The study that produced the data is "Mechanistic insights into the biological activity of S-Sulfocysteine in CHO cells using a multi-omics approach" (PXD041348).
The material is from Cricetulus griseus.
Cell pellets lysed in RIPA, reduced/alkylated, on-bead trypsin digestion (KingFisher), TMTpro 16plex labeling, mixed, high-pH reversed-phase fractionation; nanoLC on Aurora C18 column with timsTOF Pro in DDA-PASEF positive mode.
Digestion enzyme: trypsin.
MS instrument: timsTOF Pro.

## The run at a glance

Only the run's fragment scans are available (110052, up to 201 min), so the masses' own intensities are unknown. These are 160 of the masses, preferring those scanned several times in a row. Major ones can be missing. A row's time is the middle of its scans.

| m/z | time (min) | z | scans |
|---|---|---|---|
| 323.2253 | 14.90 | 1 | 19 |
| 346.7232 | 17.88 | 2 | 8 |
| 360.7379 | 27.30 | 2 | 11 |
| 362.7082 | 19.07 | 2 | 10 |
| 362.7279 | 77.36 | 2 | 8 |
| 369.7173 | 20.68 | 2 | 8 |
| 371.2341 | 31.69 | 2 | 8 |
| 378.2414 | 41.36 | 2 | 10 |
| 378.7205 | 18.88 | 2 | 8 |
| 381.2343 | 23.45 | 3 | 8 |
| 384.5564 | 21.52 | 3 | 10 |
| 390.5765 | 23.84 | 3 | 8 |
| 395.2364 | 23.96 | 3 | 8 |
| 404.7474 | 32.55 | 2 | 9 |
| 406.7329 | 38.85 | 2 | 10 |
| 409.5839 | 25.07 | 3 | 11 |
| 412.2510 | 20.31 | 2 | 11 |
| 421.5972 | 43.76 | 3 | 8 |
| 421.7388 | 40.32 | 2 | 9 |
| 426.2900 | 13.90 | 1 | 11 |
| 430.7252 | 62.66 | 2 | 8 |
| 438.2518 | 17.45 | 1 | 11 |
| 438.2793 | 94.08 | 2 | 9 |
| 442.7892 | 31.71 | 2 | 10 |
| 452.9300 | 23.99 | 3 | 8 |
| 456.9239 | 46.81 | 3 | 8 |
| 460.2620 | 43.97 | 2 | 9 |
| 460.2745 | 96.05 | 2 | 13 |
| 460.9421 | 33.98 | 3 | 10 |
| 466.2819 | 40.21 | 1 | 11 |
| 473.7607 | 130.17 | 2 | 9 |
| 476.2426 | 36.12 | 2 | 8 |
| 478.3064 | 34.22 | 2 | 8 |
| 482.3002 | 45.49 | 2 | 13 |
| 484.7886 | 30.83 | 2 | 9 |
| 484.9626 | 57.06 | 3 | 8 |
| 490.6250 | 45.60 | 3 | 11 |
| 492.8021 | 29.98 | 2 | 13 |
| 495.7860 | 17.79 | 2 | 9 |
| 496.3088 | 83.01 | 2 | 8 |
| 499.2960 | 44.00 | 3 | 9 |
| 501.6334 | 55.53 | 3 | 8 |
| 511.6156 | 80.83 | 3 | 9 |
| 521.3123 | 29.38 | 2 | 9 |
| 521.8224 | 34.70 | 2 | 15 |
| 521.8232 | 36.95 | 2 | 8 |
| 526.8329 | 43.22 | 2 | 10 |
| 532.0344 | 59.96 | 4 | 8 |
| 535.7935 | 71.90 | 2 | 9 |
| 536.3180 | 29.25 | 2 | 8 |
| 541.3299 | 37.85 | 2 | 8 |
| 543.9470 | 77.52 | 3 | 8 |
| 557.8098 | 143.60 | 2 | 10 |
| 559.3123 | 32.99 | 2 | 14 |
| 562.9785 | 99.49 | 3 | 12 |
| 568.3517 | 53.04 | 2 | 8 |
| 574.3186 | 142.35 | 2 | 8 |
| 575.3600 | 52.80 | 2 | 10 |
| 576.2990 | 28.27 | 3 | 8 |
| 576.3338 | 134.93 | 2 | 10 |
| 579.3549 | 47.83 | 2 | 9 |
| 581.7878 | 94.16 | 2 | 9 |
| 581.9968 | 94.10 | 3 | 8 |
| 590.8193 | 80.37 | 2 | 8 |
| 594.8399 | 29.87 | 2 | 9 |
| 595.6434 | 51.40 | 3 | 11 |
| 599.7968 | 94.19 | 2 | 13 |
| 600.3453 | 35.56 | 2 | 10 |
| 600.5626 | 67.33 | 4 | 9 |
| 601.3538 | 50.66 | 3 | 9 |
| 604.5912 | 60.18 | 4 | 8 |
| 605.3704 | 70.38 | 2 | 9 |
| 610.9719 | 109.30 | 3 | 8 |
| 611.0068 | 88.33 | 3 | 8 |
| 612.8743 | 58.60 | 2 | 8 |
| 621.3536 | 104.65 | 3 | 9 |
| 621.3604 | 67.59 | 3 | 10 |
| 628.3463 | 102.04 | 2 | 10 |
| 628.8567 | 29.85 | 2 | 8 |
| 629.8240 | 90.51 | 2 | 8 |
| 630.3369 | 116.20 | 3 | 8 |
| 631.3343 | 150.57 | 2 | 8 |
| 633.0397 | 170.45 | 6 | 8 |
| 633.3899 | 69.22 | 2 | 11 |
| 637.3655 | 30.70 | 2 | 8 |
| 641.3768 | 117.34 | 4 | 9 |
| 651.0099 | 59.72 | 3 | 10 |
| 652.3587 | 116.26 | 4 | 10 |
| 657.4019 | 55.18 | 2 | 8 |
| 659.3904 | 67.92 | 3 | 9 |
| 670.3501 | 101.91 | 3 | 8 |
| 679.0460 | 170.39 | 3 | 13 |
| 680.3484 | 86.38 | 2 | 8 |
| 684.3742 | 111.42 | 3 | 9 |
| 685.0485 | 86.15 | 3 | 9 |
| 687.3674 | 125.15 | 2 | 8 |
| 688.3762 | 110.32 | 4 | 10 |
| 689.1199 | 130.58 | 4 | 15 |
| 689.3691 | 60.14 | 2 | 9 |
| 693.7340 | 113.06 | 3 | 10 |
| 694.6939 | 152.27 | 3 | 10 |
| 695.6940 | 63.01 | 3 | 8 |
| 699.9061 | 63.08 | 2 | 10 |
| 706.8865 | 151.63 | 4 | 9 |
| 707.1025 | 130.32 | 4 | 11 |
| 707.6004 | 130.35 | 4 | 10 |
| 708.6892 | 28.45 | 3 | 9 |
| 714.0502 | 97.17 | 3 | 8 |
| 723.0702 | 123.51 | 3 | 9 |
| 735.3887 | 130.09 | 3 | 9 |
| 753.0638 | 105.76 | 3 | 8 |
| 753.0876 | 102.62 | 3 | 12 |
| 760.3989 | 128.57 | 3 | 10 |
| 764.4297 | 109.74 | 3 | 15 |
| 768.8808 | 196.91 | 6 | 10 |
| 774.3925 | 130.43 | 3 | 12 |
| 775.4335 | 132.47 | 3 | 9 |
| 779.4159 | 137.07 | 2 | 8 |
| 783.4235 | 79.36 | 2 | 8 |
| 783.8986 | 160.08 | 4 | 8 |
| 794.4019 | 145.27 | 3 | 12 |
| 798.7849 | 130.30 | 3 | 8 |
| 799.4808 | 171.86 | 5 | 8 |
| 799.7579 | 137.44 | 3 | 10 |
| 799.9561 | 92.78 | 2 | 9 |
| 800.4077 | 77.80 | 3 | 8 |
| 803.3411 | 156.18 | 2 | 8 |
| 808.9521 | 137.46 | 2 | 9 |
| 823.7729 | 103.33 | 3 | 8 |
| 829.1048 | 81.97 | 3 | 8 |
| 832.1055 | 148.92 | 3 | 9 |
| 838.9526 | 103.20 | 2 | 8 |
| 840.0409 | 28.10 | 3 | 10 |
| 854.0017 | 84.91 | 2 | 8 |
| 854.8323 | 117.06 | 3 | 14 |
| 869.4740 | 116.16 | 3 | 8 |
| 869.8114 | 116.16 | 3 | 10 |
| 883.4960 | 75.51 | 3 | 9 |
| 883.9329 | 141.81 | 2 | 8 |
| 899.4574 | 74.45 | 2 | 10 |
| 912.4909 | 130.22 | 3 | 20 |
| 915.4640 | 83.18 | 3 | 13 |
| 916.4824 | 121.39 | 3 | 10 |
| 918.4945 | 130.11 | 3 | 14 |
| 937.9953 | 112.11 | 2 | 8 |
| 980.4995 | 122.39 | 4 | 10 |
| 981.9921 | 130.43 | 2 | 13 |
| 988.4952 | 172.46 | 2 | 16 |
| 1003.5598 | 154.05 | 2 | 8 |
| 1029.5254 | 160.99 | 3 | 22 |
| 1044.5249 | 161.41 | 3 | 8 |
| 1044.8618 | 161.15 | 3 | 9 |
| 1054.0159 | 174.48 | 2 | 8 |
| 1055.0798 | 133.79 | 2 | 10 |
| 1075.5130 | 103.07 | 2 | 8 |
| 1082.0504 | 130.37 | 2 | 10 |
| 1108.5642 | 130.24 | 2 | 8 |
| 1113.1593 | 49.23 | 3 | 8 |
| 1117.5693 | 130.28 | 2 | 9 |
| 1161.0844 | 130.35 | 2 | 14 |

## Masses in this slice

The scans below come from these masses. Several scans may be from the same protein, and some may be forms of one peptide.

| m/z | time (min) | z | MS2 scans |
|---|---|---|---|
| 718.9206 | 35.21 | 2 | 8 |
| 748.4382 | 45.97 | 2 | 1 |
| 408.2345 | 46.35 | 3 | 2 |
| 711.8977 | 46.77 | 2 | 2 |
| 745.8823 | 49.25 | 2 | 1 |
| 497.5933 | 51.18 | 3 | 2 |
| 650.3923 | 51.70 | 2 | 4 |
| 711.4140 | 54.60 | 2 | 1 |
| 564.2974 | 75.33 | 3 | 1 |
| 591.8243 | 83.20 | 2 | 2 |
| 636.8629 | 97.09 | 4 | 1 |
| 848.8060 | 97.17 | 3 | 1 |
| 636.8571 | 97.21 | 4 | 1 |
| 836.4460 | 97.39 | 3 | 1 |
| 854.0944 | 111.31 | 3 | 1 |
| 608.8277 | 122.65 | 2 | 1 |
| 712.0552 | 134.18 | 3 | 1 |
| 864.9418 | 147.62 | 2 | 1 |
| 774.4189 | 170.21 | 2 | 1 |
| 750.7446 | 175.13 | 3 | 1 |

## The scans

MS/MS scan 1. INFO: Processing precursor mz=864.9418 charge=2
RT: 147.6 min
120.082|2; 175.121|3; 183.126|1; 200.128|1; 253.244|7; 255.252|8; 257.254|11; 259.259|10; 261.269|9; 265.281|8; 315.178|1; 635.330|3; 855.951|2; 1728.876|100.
Call: (+304.21)-FVLDEADEMLSR
Reliability: 60%
Source protein: RNA helicase (LOC100769812, A0A8C2LSK1), if the peptide is right
What each peak is:
mz,ion
175.121,y1
635.330,y5
855.951,prec-18^2+
1728.876,prec
120.082,imm(F)

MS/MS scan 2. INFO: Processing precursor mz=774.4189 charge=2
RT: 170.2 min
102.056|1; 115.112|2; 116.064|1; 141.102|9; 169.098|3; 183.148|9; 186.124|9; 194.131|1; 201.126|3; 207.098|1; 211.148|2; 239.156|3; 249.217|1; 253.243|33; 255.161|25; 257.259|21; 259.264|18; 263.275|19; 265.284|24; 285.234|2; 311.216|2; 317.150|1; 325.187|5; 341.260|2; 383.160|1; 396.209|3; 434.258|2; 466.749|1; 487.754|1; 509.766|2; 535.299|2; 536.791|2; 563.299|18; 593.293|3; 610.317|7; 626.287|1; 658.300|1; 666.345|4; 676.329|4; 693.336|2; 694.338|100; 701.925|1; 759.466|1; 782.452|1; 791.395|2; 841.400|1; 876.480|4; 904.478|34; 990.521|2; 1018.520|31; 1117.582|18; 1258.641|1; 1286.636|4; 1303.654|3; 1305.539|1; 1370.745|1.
Call: (+304.21)-EEMPLNVADLI
Reliability: 99%
Source protein: RNA helicase (LOC100769812, A0A8C2LSK1)
What each peak is:
mz,ion
434.258,b1
563.299,b2
694.338,b3
791.395,b4
904.478,b5
1018.520,b6
1117.582,b7
1303.654,b9
676.329,b3-18
1286.636,b9-17
535.299,a2
666.345,a3
876.480,a5
990.521,a6
325.187,internal PLN
610.317,internal PLNVAD
102.056,imm(E)

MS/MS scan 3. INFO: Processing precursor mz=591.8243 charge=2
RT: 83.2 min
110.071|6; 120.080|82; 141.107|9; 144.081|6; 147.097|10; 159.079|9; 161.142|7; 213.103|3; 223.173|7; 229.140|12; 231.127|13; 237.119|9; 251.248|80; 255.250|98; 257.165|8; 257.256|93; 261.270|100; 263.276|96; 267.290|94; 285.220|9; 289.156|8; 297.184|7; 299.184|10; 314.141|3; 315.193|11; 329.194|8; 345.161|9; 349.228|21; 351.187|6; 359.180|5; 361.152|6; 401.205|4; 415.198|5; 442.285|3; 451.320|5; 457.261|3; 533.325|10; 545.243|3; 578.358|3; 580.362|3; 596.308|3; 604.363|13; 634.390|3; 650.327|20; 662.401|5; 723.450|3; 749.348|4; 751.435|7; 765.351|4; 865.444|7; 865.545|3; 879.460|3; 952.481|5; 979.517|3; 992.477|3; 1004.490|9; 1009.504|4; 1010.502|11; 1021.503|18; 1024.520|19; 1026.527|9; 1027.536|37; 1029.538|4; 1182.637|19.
Call: (+304.21)-LDAFQER
Reliability: 90%
Source protein: Scaffold attachment factor B2 isoform X1 (Safb2, A0A9J7H1T5)
What each peak is:
mz,ion
650.327,y5
765.351,y6
533.325,b2
604.363,b3
751.435,b4
415.198,y3-17
1182.637,prec
120.080,imm(F)

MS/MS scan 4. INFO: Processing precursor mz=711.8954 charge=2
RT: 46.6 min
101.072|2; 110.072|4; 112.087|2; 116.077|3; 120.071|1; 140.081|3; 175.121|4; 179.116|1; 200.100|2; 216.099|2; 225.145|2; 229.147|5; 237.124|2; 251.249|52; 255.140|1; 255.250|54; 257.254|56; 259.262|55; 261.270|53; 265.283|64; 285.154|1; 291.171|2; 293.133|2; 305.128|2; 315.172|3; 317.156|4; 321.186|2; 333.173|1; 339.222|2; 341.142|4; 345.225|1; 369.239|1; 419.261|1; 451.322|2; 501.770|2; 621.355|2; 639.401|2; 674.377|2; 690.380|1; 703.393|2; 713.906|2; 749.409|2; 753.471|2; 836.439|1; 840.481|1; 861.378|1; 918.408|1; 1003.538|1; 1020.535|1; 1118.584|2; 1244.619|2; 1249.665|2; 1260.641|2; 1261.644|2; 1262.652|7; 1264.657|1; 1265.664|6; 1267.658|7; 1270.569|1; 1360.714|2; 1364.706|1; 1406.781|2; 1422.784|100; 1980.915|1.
Call: (+304.21)-TSQQSTTLPR
Reliability: 90%
Source protein: Condensin-2 complex subunit H2 (Ncaph2, G3I2W4)
What each peak is:
mz,ion
175.121,y1
674.377,y6
621.355,b3
749.409,b4
836.439,b5
1020.535,b7-18
703.393,prec-17^2+
1422.784,prec
101.072,imm(Q)
112.087,imm(R-17)

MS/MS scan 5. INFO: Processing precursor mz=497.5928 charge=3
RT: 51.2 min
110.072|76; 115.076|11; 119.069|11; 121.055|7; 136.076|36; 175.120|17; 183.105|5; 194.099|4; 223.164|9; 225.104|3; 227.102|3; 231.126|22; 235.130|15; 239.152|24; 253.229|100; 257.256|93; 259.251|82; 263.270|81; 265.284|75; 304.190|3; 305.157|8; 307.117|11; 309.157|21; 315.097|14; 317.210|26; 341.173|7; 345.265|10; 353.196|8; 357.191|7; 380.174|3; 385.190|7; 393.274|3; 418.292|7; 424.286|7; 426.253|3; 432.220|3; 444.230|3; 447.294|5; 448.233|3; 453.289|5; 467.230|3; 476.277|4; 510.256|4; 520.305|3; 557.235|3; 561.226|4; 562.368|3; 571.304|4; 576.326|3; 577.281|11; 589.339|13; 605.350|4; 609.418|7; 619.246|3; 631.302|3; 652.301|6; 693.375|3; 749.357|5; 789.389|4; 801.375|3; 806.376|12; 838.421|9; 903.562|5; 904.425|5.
Call: (+304.21)-NTGLSHELC(+57.02)R
Reliability: 90%
Source protein: NCK-interacting protein with SH3 domain isoform X1 (Nckipsd, A0A9J7G0E9)
What each peak is:
mz,ion
175.120,y1
448.233,y3
577.281,y4
801.375,y6
520.305,b2
110.072,imm(H)

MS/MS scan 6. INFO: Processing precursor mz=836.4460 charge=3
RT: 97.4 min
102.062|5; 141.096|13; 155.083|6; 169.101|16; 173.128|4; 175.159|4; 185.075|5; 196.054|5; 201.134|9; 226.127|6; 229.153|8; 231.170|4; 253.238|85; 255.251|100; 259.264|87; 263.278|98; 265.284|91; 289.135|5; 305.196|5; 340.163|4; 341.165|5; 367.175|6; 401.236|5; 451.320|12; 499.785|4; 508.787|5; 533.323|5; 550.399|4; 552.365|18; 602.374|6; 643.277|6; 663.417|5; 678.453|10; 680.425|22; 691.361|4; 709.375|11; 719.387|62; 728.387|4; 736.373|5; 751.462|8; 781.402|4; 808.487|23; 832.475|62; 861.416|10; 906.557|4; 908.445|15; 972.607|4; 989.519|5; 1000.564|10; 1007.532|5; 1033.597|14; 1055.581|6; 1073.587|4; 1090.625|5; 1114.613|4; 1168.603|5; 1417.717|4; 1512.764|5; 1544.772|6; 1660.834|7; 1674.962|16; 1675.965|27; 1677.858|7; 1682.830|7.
Call: (+304.21)-DLADLPAGGSDTGPQGAQTK(+304.21)
Reliability: 99%
Source protein: Sodium-coupled neutral amino acid transporter 10 isoform X1 (Slc38a10, A0A9J7GF14)
What each peak is:
mz,ion
451.320,y1
552.365,y2
680.425,y3
751.462,y4
808.487,y5
1033.597,y7
1090.625,y8
533.323,b2
719.387,b4
832.475,b5
1000.564,b7
1114.613,b9
1417.717,b12
508.787,y7-17^2+
1073.587,y8-17
781.402,y14-17^2+
1682.830,b15-17
340.163,internal GPQG

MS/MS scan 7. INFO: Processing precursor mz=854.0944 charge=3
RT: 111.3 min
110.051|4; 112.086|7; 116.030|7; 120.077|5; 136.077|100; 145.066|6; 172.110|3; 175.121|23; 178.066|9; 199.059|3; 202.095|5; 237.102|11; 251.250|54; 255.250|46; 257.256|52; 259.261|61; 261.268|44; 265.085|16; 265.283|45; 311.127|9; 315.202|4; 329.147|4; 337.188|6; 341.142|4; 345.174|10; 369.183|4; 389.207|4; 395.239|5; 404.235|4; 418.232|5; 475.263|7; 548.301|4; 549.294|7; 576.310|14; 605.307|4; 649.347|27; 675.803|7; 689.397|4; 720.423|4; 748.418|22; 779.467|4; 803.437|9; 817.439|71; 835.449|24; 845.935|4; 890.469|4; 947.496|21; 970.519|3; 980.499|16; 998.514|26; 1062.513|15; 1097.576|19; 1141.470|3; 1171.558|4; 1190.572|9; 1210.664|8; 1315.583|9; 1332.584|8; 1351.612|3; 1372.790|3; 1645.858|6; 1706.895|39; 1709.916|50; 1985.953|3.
Call: (+304.21)-AGDTVSYVIC(+57.02)QDGSNLTATQR
Reliability: 99%
Source protein: DNA polymerase (H671_xg20590, A0A061HZJ2)
What each peak is:
mz,ion
175.121,y1
475.263,y4
576.310,y5
689.397,y6
803.437,y7
890.469,y8
947.496,y9
1062.513,y10
1190.572,y11
675.803,y12^2+
548.301,b3
649.347,b4
748.418,b5
835.449,b6
998.514,b7
1097.576,b8
1210.664,b9
1332.584,y12-18
817.439,b6-18
980.499,b7-18
720.423,a5
970.519,a7
112.086,imm(R-17)
136.077,imm(Y)

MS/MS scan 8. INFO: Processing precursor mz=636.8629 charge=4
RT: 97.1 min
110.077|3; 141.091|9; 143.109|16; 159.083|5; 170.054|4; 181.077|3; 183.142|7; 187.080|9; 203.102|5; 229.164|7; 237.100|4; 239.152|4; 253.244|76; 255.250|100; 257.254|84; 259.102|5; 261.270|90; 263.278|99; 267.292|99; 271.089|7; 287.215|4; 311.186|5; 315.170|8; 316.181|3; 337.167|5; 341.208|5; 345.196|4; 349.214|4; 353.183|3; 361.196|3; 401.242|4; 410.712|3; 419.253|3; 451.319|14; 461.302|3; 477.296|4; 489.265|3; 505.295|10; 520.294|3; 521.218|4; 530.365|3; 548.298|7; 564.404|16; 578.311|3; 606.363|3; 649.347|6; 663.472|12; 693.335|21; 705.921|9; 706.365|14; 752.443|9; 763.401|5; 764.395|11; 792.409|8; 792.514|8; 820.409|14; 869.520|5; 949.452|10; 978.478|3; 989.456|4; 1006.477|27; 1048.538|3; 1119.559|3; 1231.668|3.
Call: (+304.21)-EAMAAGADIPK(+304.21)EPAQPLAR
Reliability: 50%
Source protein: Sodium-coupled neutral amino acid transporter 10 isoform X1 (Slc38a10, A0A9J7GF14), if the peptide is right
What each peak is:
mz,ion
752.443,y7
705.921,y10^2+
505.295,b2
477.296,a2

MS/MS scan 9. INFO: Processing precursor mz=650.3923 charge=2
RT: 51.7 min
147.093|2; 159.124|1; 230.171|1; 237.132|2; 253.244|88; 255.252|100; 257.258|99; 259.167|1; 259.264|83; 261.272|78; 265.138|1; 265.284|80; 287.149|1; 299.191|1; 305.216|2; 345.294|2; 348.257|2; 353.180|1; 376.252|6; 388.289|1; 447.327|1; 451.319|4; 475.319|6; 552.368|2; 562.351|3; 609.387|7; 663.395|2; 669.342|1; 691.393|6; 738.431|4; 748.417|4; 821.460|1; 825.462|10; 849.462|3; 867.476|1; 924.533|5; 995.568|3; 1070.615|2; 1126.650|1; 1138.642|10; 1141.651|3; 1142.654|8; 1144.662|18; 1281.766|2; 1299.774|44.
Call: (+304.21)-AVSEGTK(+304.21)
Reliability: 90%
Source protein: Histone H4 (I79_012828, G3HPV7)
What each peak is:
mz,ion
451.319,y1
552.368,y2
609.387,y3
738.431,y4
825.462,y5
924.533,y6
376.252,b1
475.319,b2
562.351,b3
691.393,b4
748.417,b5
849.462,b6
348.257,a1
447.327,a2
663.395,a4
1299.774,prec
305.216,whole tag

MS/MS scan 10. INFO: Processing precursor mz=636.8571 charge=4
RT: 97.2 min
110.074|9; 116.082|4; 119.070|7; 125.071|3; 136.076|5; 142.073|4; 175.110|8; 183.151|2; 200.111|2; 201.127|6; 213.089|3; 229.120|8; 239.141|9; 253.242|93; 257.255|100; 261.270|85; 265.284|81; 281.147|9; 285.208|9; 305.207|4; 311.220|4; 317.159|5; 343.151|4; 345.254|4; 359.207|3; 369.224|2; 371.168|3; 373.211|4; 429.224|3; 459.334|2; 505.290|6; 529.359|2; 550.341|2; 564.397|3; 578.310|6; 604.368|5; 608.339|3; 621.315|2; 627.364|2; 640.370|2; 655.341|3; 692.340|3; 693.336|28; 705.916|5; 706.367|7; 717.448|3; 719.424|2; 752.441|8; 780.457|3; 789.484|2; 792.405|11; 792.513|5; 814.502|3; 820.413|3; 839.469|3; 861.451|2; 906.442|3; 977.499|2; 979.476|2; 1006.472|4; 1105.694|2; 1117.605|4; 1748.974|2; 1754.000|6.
Call: (+304.21)-EAMAAGADIPK(+304.21)EPAQPLAR
Reliability: 60%
Source protein: Sodium-coupled neutral amino acid transporter 10 isoform X1 (Slc38a10, A0A9J7GF14), if the peptide is right
What each peak is:
mz,ion
752.441,y7
705.916,y10^2+
505.290,b2
1748.974,y14-18
608.339,a3

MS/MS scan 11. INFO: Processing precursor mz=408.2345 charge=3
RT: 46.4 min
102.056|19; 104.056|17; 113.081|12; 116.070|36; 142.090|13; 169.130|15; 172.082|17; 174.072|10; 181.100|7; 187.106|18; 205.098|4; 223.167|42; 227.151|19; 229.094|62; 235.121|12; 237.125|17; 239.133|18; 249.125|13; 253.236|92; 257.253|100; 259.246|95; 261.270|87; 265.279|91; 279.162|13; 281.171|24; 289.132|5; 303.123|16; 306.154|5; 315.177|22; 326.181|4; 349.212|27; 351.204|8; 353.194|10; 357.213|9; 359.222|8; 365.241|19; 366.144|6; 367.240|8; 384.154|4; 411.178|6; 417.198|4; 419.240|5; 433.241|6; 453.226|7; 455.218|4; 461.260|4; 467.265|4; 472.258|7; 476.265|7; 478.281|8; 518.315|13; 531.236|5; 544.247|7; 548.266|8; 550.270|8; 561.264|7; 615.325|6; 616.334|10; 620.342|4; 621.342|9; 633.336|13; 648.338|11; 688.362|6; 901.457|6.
Call: (+304.21)-ERDVIMR
Reliability: 90%
Source protein: RNA helicase (LOC100769812, A0A8C2LSK1)
What each peak is:
mz,ion
306.154,y2
419.240,y3
518.315,y4
633.336,y5
353.194,b3^2+
289.132,y2-17
615.325,y5-18
688.362,b3-17

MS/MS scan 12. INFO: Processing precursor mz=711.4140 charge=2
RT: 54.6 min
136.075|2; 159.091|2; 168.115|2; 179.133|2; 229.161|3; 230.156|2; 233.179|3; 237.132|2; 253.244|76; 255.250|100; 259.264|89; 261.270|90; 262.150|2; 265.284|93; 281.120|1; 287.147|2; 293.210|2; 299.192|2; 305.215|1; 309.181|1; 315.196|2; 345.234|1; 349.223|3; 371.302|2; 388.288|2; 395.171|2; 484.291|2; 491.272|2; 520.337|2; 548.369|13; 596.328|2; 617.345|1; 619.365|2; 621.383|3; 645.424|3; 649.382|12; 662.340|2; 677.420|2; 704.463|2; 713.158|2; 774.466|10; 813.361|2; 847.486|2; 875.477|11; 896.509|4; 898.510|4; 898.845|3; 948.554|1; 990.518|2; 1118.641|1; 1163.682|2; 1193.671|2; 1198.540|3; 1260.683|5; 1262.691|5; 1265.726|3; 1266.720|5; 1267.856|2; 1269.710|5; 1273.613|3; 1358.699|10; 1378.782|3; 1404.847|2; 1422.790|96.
Call: no peptide assigned

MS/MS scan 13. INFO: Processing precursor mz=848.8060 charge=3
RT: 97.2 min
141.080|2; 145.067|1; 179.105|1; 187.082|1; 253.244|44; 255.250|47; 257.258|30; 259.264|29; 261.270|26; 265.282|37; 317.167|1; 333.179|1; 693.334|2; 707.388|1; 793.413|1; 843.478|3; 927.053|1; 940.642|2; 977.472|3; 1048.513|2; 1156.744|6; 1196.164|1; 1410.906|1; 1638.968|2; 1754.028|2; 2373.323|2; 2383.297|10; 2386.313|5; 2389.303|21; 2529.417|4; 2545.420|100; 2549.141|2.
Call: (+304.21)-EAMAAGADIPK(+304.21)EPAQPLAR
Reliability: 60%
Runners-up: (+304.21)-GGLQAARGAHGRSWTHRPAPR isolated at M+1 (confidence 5%)
Source protein: Sodium-coupled neutral amino acid transporter 10 isoform X1 (Slc38a10, A0A9J7GF14), if the peptide is right
What each peak is (best match):
mz,ion
1638.968,y12

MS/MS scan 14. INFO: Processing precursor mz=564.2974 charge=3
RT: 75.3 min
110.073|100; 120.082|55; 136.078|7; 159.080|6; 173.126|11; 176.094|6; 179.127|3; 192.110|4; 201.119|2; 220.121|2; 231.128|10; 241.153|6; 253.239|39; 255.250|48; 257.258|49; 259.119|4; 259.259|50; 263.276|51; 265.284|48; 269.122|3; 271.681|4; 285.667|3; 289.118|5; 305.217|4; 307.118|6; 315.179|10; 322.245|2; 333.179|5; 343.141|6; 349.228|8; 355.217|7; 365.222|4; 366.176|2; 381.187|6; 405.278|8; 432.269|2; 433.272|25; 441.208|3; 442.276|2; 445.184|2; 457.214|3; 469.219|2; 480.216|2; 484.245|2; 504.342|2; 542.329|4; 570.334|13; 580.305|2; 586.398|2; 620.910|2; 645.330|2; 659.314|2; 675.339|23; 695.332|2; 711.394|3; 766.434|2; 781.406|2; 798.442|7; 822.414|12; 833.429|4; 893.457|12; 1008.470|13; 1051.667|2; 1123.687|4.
Call: (+304.21)-QHLDAFGGGSLER
Reliability: 99%
Source protein: Sodium-coupled neutral amino acid transporter 10 isoform X1 (Slc38a10, A0A9J7GF14)
What each peak is:
mz,ion
675.339,y7
822.414,y8
893.457,y9
1008.470,y10
433.272,b1
570.334,b2
285.667,b2^2+
798.442,b4
781.406,b4-17
405.278,a1
542.329,a2
366.176,internal HLD
110.073,imm(H)
120.082,imm(F)

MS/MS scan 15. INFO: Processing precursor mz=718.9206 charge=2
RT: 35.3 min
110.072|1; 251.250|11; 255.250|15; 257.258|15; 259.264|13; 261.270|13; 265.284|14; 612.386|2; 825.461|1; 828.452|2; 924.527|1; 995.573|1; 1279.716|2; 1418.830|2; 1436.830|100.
Relative to scan 9, this peptide measures about 137.06 Da heavier. Recurring here: that scan's y5 and y6. Moved by the same mass: scan 9's b2 to 612.386 (b3 here), b4 to 828.452 (b5 here).
Call: (+304.21)-HAVSEGTK(+304.21)
Reliability: 90%
Source protein: Histone H4 (I79_012828, G3HPV7)
What each peak is:
mz,ion
825.461,y5
924.527,y6
995.573,y7
612.386,b3
828.452,b5
1436.830,prec
110.072,imm(H)

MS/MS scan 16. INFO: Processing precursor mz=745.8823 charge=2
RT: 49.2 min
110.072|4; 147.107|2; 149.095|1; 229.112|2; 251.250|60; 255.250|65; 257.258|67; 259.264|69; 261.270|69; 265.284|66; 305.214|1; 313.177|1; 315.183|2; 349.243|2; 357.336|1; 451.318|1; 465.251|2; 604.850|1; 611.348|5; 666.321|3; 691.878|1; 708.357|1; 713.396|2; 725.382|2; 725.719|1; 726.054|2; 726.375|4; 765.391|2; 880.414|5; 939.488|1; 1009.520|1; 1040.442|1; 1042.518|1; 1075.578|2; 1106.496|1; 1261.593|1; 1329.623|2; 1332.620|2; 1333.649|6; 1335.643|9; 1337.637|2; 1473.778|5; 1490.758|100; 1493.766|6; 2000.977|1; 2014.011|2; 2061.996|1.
Call: (+304.21)-C(+57.02)SNVDC(+57.02)K(+304.21)
Reliability: 90%
Source protein: DNA polymerase (H671_xg20590, A0A061HZJ2)
What each peak is:
mz,ion
451.318,y1
611.348,y2
726.375,y3
939.488,y5
465.251,b1
666.321,b3
765.391,b4
880.414,b5
1040.442,b6
708.357,y3-18
1490.758,prec
305.214,whole tag

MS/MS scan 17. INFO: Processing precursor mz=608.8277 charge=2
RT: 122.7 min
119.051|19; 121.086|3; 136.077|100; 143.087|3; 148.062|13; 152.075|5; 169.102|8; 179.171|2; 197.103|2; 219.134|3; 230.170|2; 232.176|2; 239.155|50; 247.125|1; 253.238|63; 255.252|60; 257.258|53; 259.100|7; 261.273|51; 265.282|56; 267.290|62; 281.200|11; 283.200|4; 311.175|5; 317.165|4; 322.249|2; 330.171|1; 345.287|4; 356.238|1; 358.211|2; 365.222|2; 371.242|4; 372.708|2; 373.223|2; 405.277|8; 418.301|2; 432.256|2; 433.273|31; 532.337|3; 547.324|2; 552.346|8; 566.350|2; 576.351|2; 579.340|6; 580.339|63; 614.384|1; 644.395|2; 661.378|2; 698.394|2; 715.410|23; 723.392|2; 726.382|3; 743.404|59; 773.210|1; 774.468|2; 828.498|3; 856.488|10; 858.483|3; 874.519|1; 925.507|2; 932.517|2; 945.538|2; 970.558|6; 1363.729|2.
Call: (+304.21)-QFYINVE
Reliability: 98%
Source protein: RNA helicase (LOC100769812, A0A8C2LSK1)
What each peak is:
mz,ion
148.062,y1
247.125,y2
433.273,b1
580.339,b2
743.404,b3
856.488,b4
726.382,b3-17
405.277,a1
552.346,a2
715.410,a3
828.498,a4
136.077,imm(Y)

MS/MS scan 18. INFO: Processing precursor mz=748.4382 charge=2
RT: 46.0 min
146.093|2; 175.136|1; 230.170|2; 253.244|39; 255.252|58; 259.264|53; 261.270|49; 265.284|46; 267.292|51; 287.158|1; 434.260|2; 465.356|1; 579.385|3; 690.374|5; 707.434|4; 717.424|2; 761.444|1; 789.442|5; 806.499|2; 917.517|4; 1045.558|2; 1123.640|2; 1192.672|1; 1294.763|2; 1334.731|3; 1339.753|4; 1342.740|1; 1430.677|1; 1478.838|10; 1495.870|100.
Call: (+304.21)-EQQVQQK(+304.21)
Reliability: 90%
Source protein: Sodium-coupled neutral amino acid transporter 10 isoform X1 (Slc38a10, A0A9J7GF14)
What each peak is:
mz,ion
579.385,y2
707.434,y3
806.499,y4
434.260,b1
690.374,b3
789.442,b4
917.517,b5
1045.558,b6
761.444,a4
1495.870,prec

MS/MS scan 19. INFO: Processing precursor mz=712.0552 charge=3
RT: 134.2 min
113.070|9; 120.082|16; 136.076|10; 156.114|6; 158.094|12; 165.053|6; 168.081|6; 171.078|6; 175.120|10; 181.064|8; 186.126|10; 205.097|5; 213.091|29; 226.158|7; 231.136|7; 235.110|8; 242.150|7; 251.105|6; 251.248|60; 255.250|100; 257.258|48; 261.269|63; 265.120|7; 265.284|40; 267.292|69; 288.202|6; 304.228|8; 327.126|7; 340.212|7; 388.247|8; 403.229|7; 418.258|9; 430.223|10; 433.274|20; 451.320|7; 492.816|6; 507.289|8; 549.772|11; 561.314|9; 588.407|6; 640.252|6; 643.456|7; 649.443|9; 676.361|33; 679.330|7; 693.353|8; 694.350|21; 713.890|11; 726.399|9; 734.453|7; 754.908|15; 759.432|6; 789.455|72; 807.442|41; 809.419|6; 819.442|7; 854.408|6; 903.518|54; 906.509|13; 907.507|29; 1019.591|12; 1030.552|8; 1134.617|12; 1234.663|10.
Call: (+304.21)-QQDLNPDLVLQYDIR
Reliability: 99%
Source protein: DNA polymerase (H671_xg20590, A0A061HZJ2)
What each peak is:
mz,ion
175.120,y1
288.202,y2
403.229,y3
694.350,y5
807.442,y6
906.509,y7
1019.591,y8
1134.617,y9
433.274,b1
676.361,b3
789.455,b4
158.094,y1-17
136.076,imm(Y)

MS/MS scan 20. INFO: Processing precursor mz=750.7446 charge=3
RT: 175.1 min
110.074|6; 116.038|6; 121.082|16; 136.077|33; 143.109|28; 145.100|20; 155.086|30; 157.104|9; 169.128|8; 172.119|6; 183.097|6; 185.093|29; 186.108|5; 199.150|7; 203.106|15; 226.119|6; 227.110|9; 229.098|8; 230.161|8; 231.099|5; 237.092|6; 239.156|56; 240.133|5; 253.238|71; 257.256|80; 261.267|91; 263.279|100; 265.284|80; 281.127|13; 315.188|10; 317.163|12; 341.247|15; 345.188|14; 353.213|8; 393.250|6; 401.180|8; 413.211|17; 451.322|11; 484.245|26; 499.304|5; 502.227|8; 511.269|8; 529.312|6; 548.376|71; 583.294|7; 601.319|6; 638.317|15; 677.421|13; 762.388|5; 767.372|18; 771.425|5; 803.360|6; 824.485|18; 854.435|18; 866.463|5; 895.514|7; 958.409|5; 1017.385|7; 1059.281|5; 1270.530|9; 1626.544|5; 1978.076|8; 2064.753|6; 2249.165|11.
Call: (+42.01)-AAVEAATELGTVVTAFEPK(+304.21)
Reliability: 90%
Source protein: RUN domain-containing protein 1 (Rundc1, A0A9J7H379)
What each peak is:
mz,ion
451.322,y1
548.376,y2
677.421,y3
824.485,y4
895.514,y5
185.093,b2
413.211,b4
484.245,b5
638.317,b7-18
767.372,b8-18

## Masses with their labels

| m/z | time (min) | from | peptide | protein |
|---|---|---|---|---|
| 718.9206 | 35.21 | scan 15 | (+304.21)-HAVSEGTK(+304.21) | Histone H4 (G3HPV7) |
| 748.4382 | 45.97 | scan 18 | (+304.21)-EQQVQQK(+304.21) | Slc38a10 |
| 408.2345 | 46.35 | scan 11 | (+304.21)-ERDVIMR | RNA helicase (A0A8C2LSK1) |
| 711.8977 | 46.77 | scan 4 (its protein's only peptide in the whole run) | (+304.21)-TSQQSTTLPR | Ncaph2 (rests on one peptide) |
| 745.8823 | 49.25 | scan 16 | (+304.21)-C(+57.02)SNVDC(+57.02)K(+304.21) | DNA polymerase (A0A061HZJ2) |
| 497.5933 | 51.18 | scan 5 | (+304.21)-NTGLSHELC(+57.02)R | Nckipsd |
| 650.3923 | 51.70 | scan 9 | (+304.21)-AVSEGTK(+304.21) | Histone H4 (G3HPV7) |
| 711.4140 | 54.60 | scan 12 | unknown | - |
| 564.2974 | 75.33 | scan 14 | (+304.21)-QHLDAFGGGSLER | Slc38a10 |
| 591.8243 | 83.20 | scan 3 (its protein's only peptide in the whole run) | (+304.21)-LDAFQER | Safb2 (rests on one peptide) |
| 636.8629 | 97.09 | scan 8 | (+304.21)-EAMAAGADIPK(+304.21)EPAQPLAR (uncertain) | Slc38a10, if the peptide is right |
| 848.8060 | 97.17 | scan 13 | (+304.21)-EAMAAGADIPK(+304.21)EPAQPLAR (uncertain) | Slc38a10, if the peptide is right |
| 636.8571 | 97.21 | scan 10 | (+304.21)-EAMAAGADIPK(+304.21)EPAQPLAR (uncertain) | Slc38a10, if the peptide is right |
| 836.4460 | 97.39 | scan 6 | (+304.21)-DLADLPAGGSDTGPQGAQTK(+304.21) | Slc38a10 |
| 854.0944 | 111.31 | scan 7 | (+304.21)-AGDTVSYVIC(+57.02)QDGSNLTATQR | DNA polymerase (A0A061HZJ2) |
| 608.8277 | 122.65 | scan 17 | (+304.21)-QFYINVE | RNA helicase (A0A8C2LSK1) |
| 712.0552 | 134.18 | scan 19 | (+304.21)-QQDLNPDLVLQYDIR | DNA polymerase (A0A061HZJ2) |
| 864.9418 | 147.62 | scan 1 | (+304.21)-FVLDEADEMLSR (uncertain) | RNA helicase (A0A8C2LSK1), if the peptide is right |
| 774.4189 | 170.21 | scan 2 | (+304.21)-EEMPLNVADLI | RNA helicase (A0A8C2LSK1) |
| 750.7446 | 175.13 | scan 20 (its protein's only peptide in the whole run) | (+42.01)-AAVEAATELGTVVTAFEPK(+304.21) | Rundc1 (rests on one peptide) |

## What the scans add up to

- Scans 2, 11 and 17: 3 peptides of RNA helicase (LOC100769812, A0A8C2LSK1). These scans cover residues 248-254, 310-316 and 396-406 of its 406 residues. Scan 1 may belong here too.
- Scans 6, 14 and 18: 3 peptides of Sodium-coupled neutral amino acid transporter 10 isoform X1 (Slc38a10, A0A9J7GF14). These scans cover residues 699-705, 808-827 and 878-890 of its 1099 residues. Scans 8, 10 and 13 may belong here too.
- Scans 7, 16 and 19: 3 peptides of DNA polymerase (H671_xg20590, A0A061HZJ2). These scans cover residues 984-998, 1224-1244 and 1363-1369 of its 1514 residues.
- Scans 9 and 15: 2 peptides of Histone H4 (I79_012828, G3HPV7). These scans cover residues 51-58 of its 199 residues.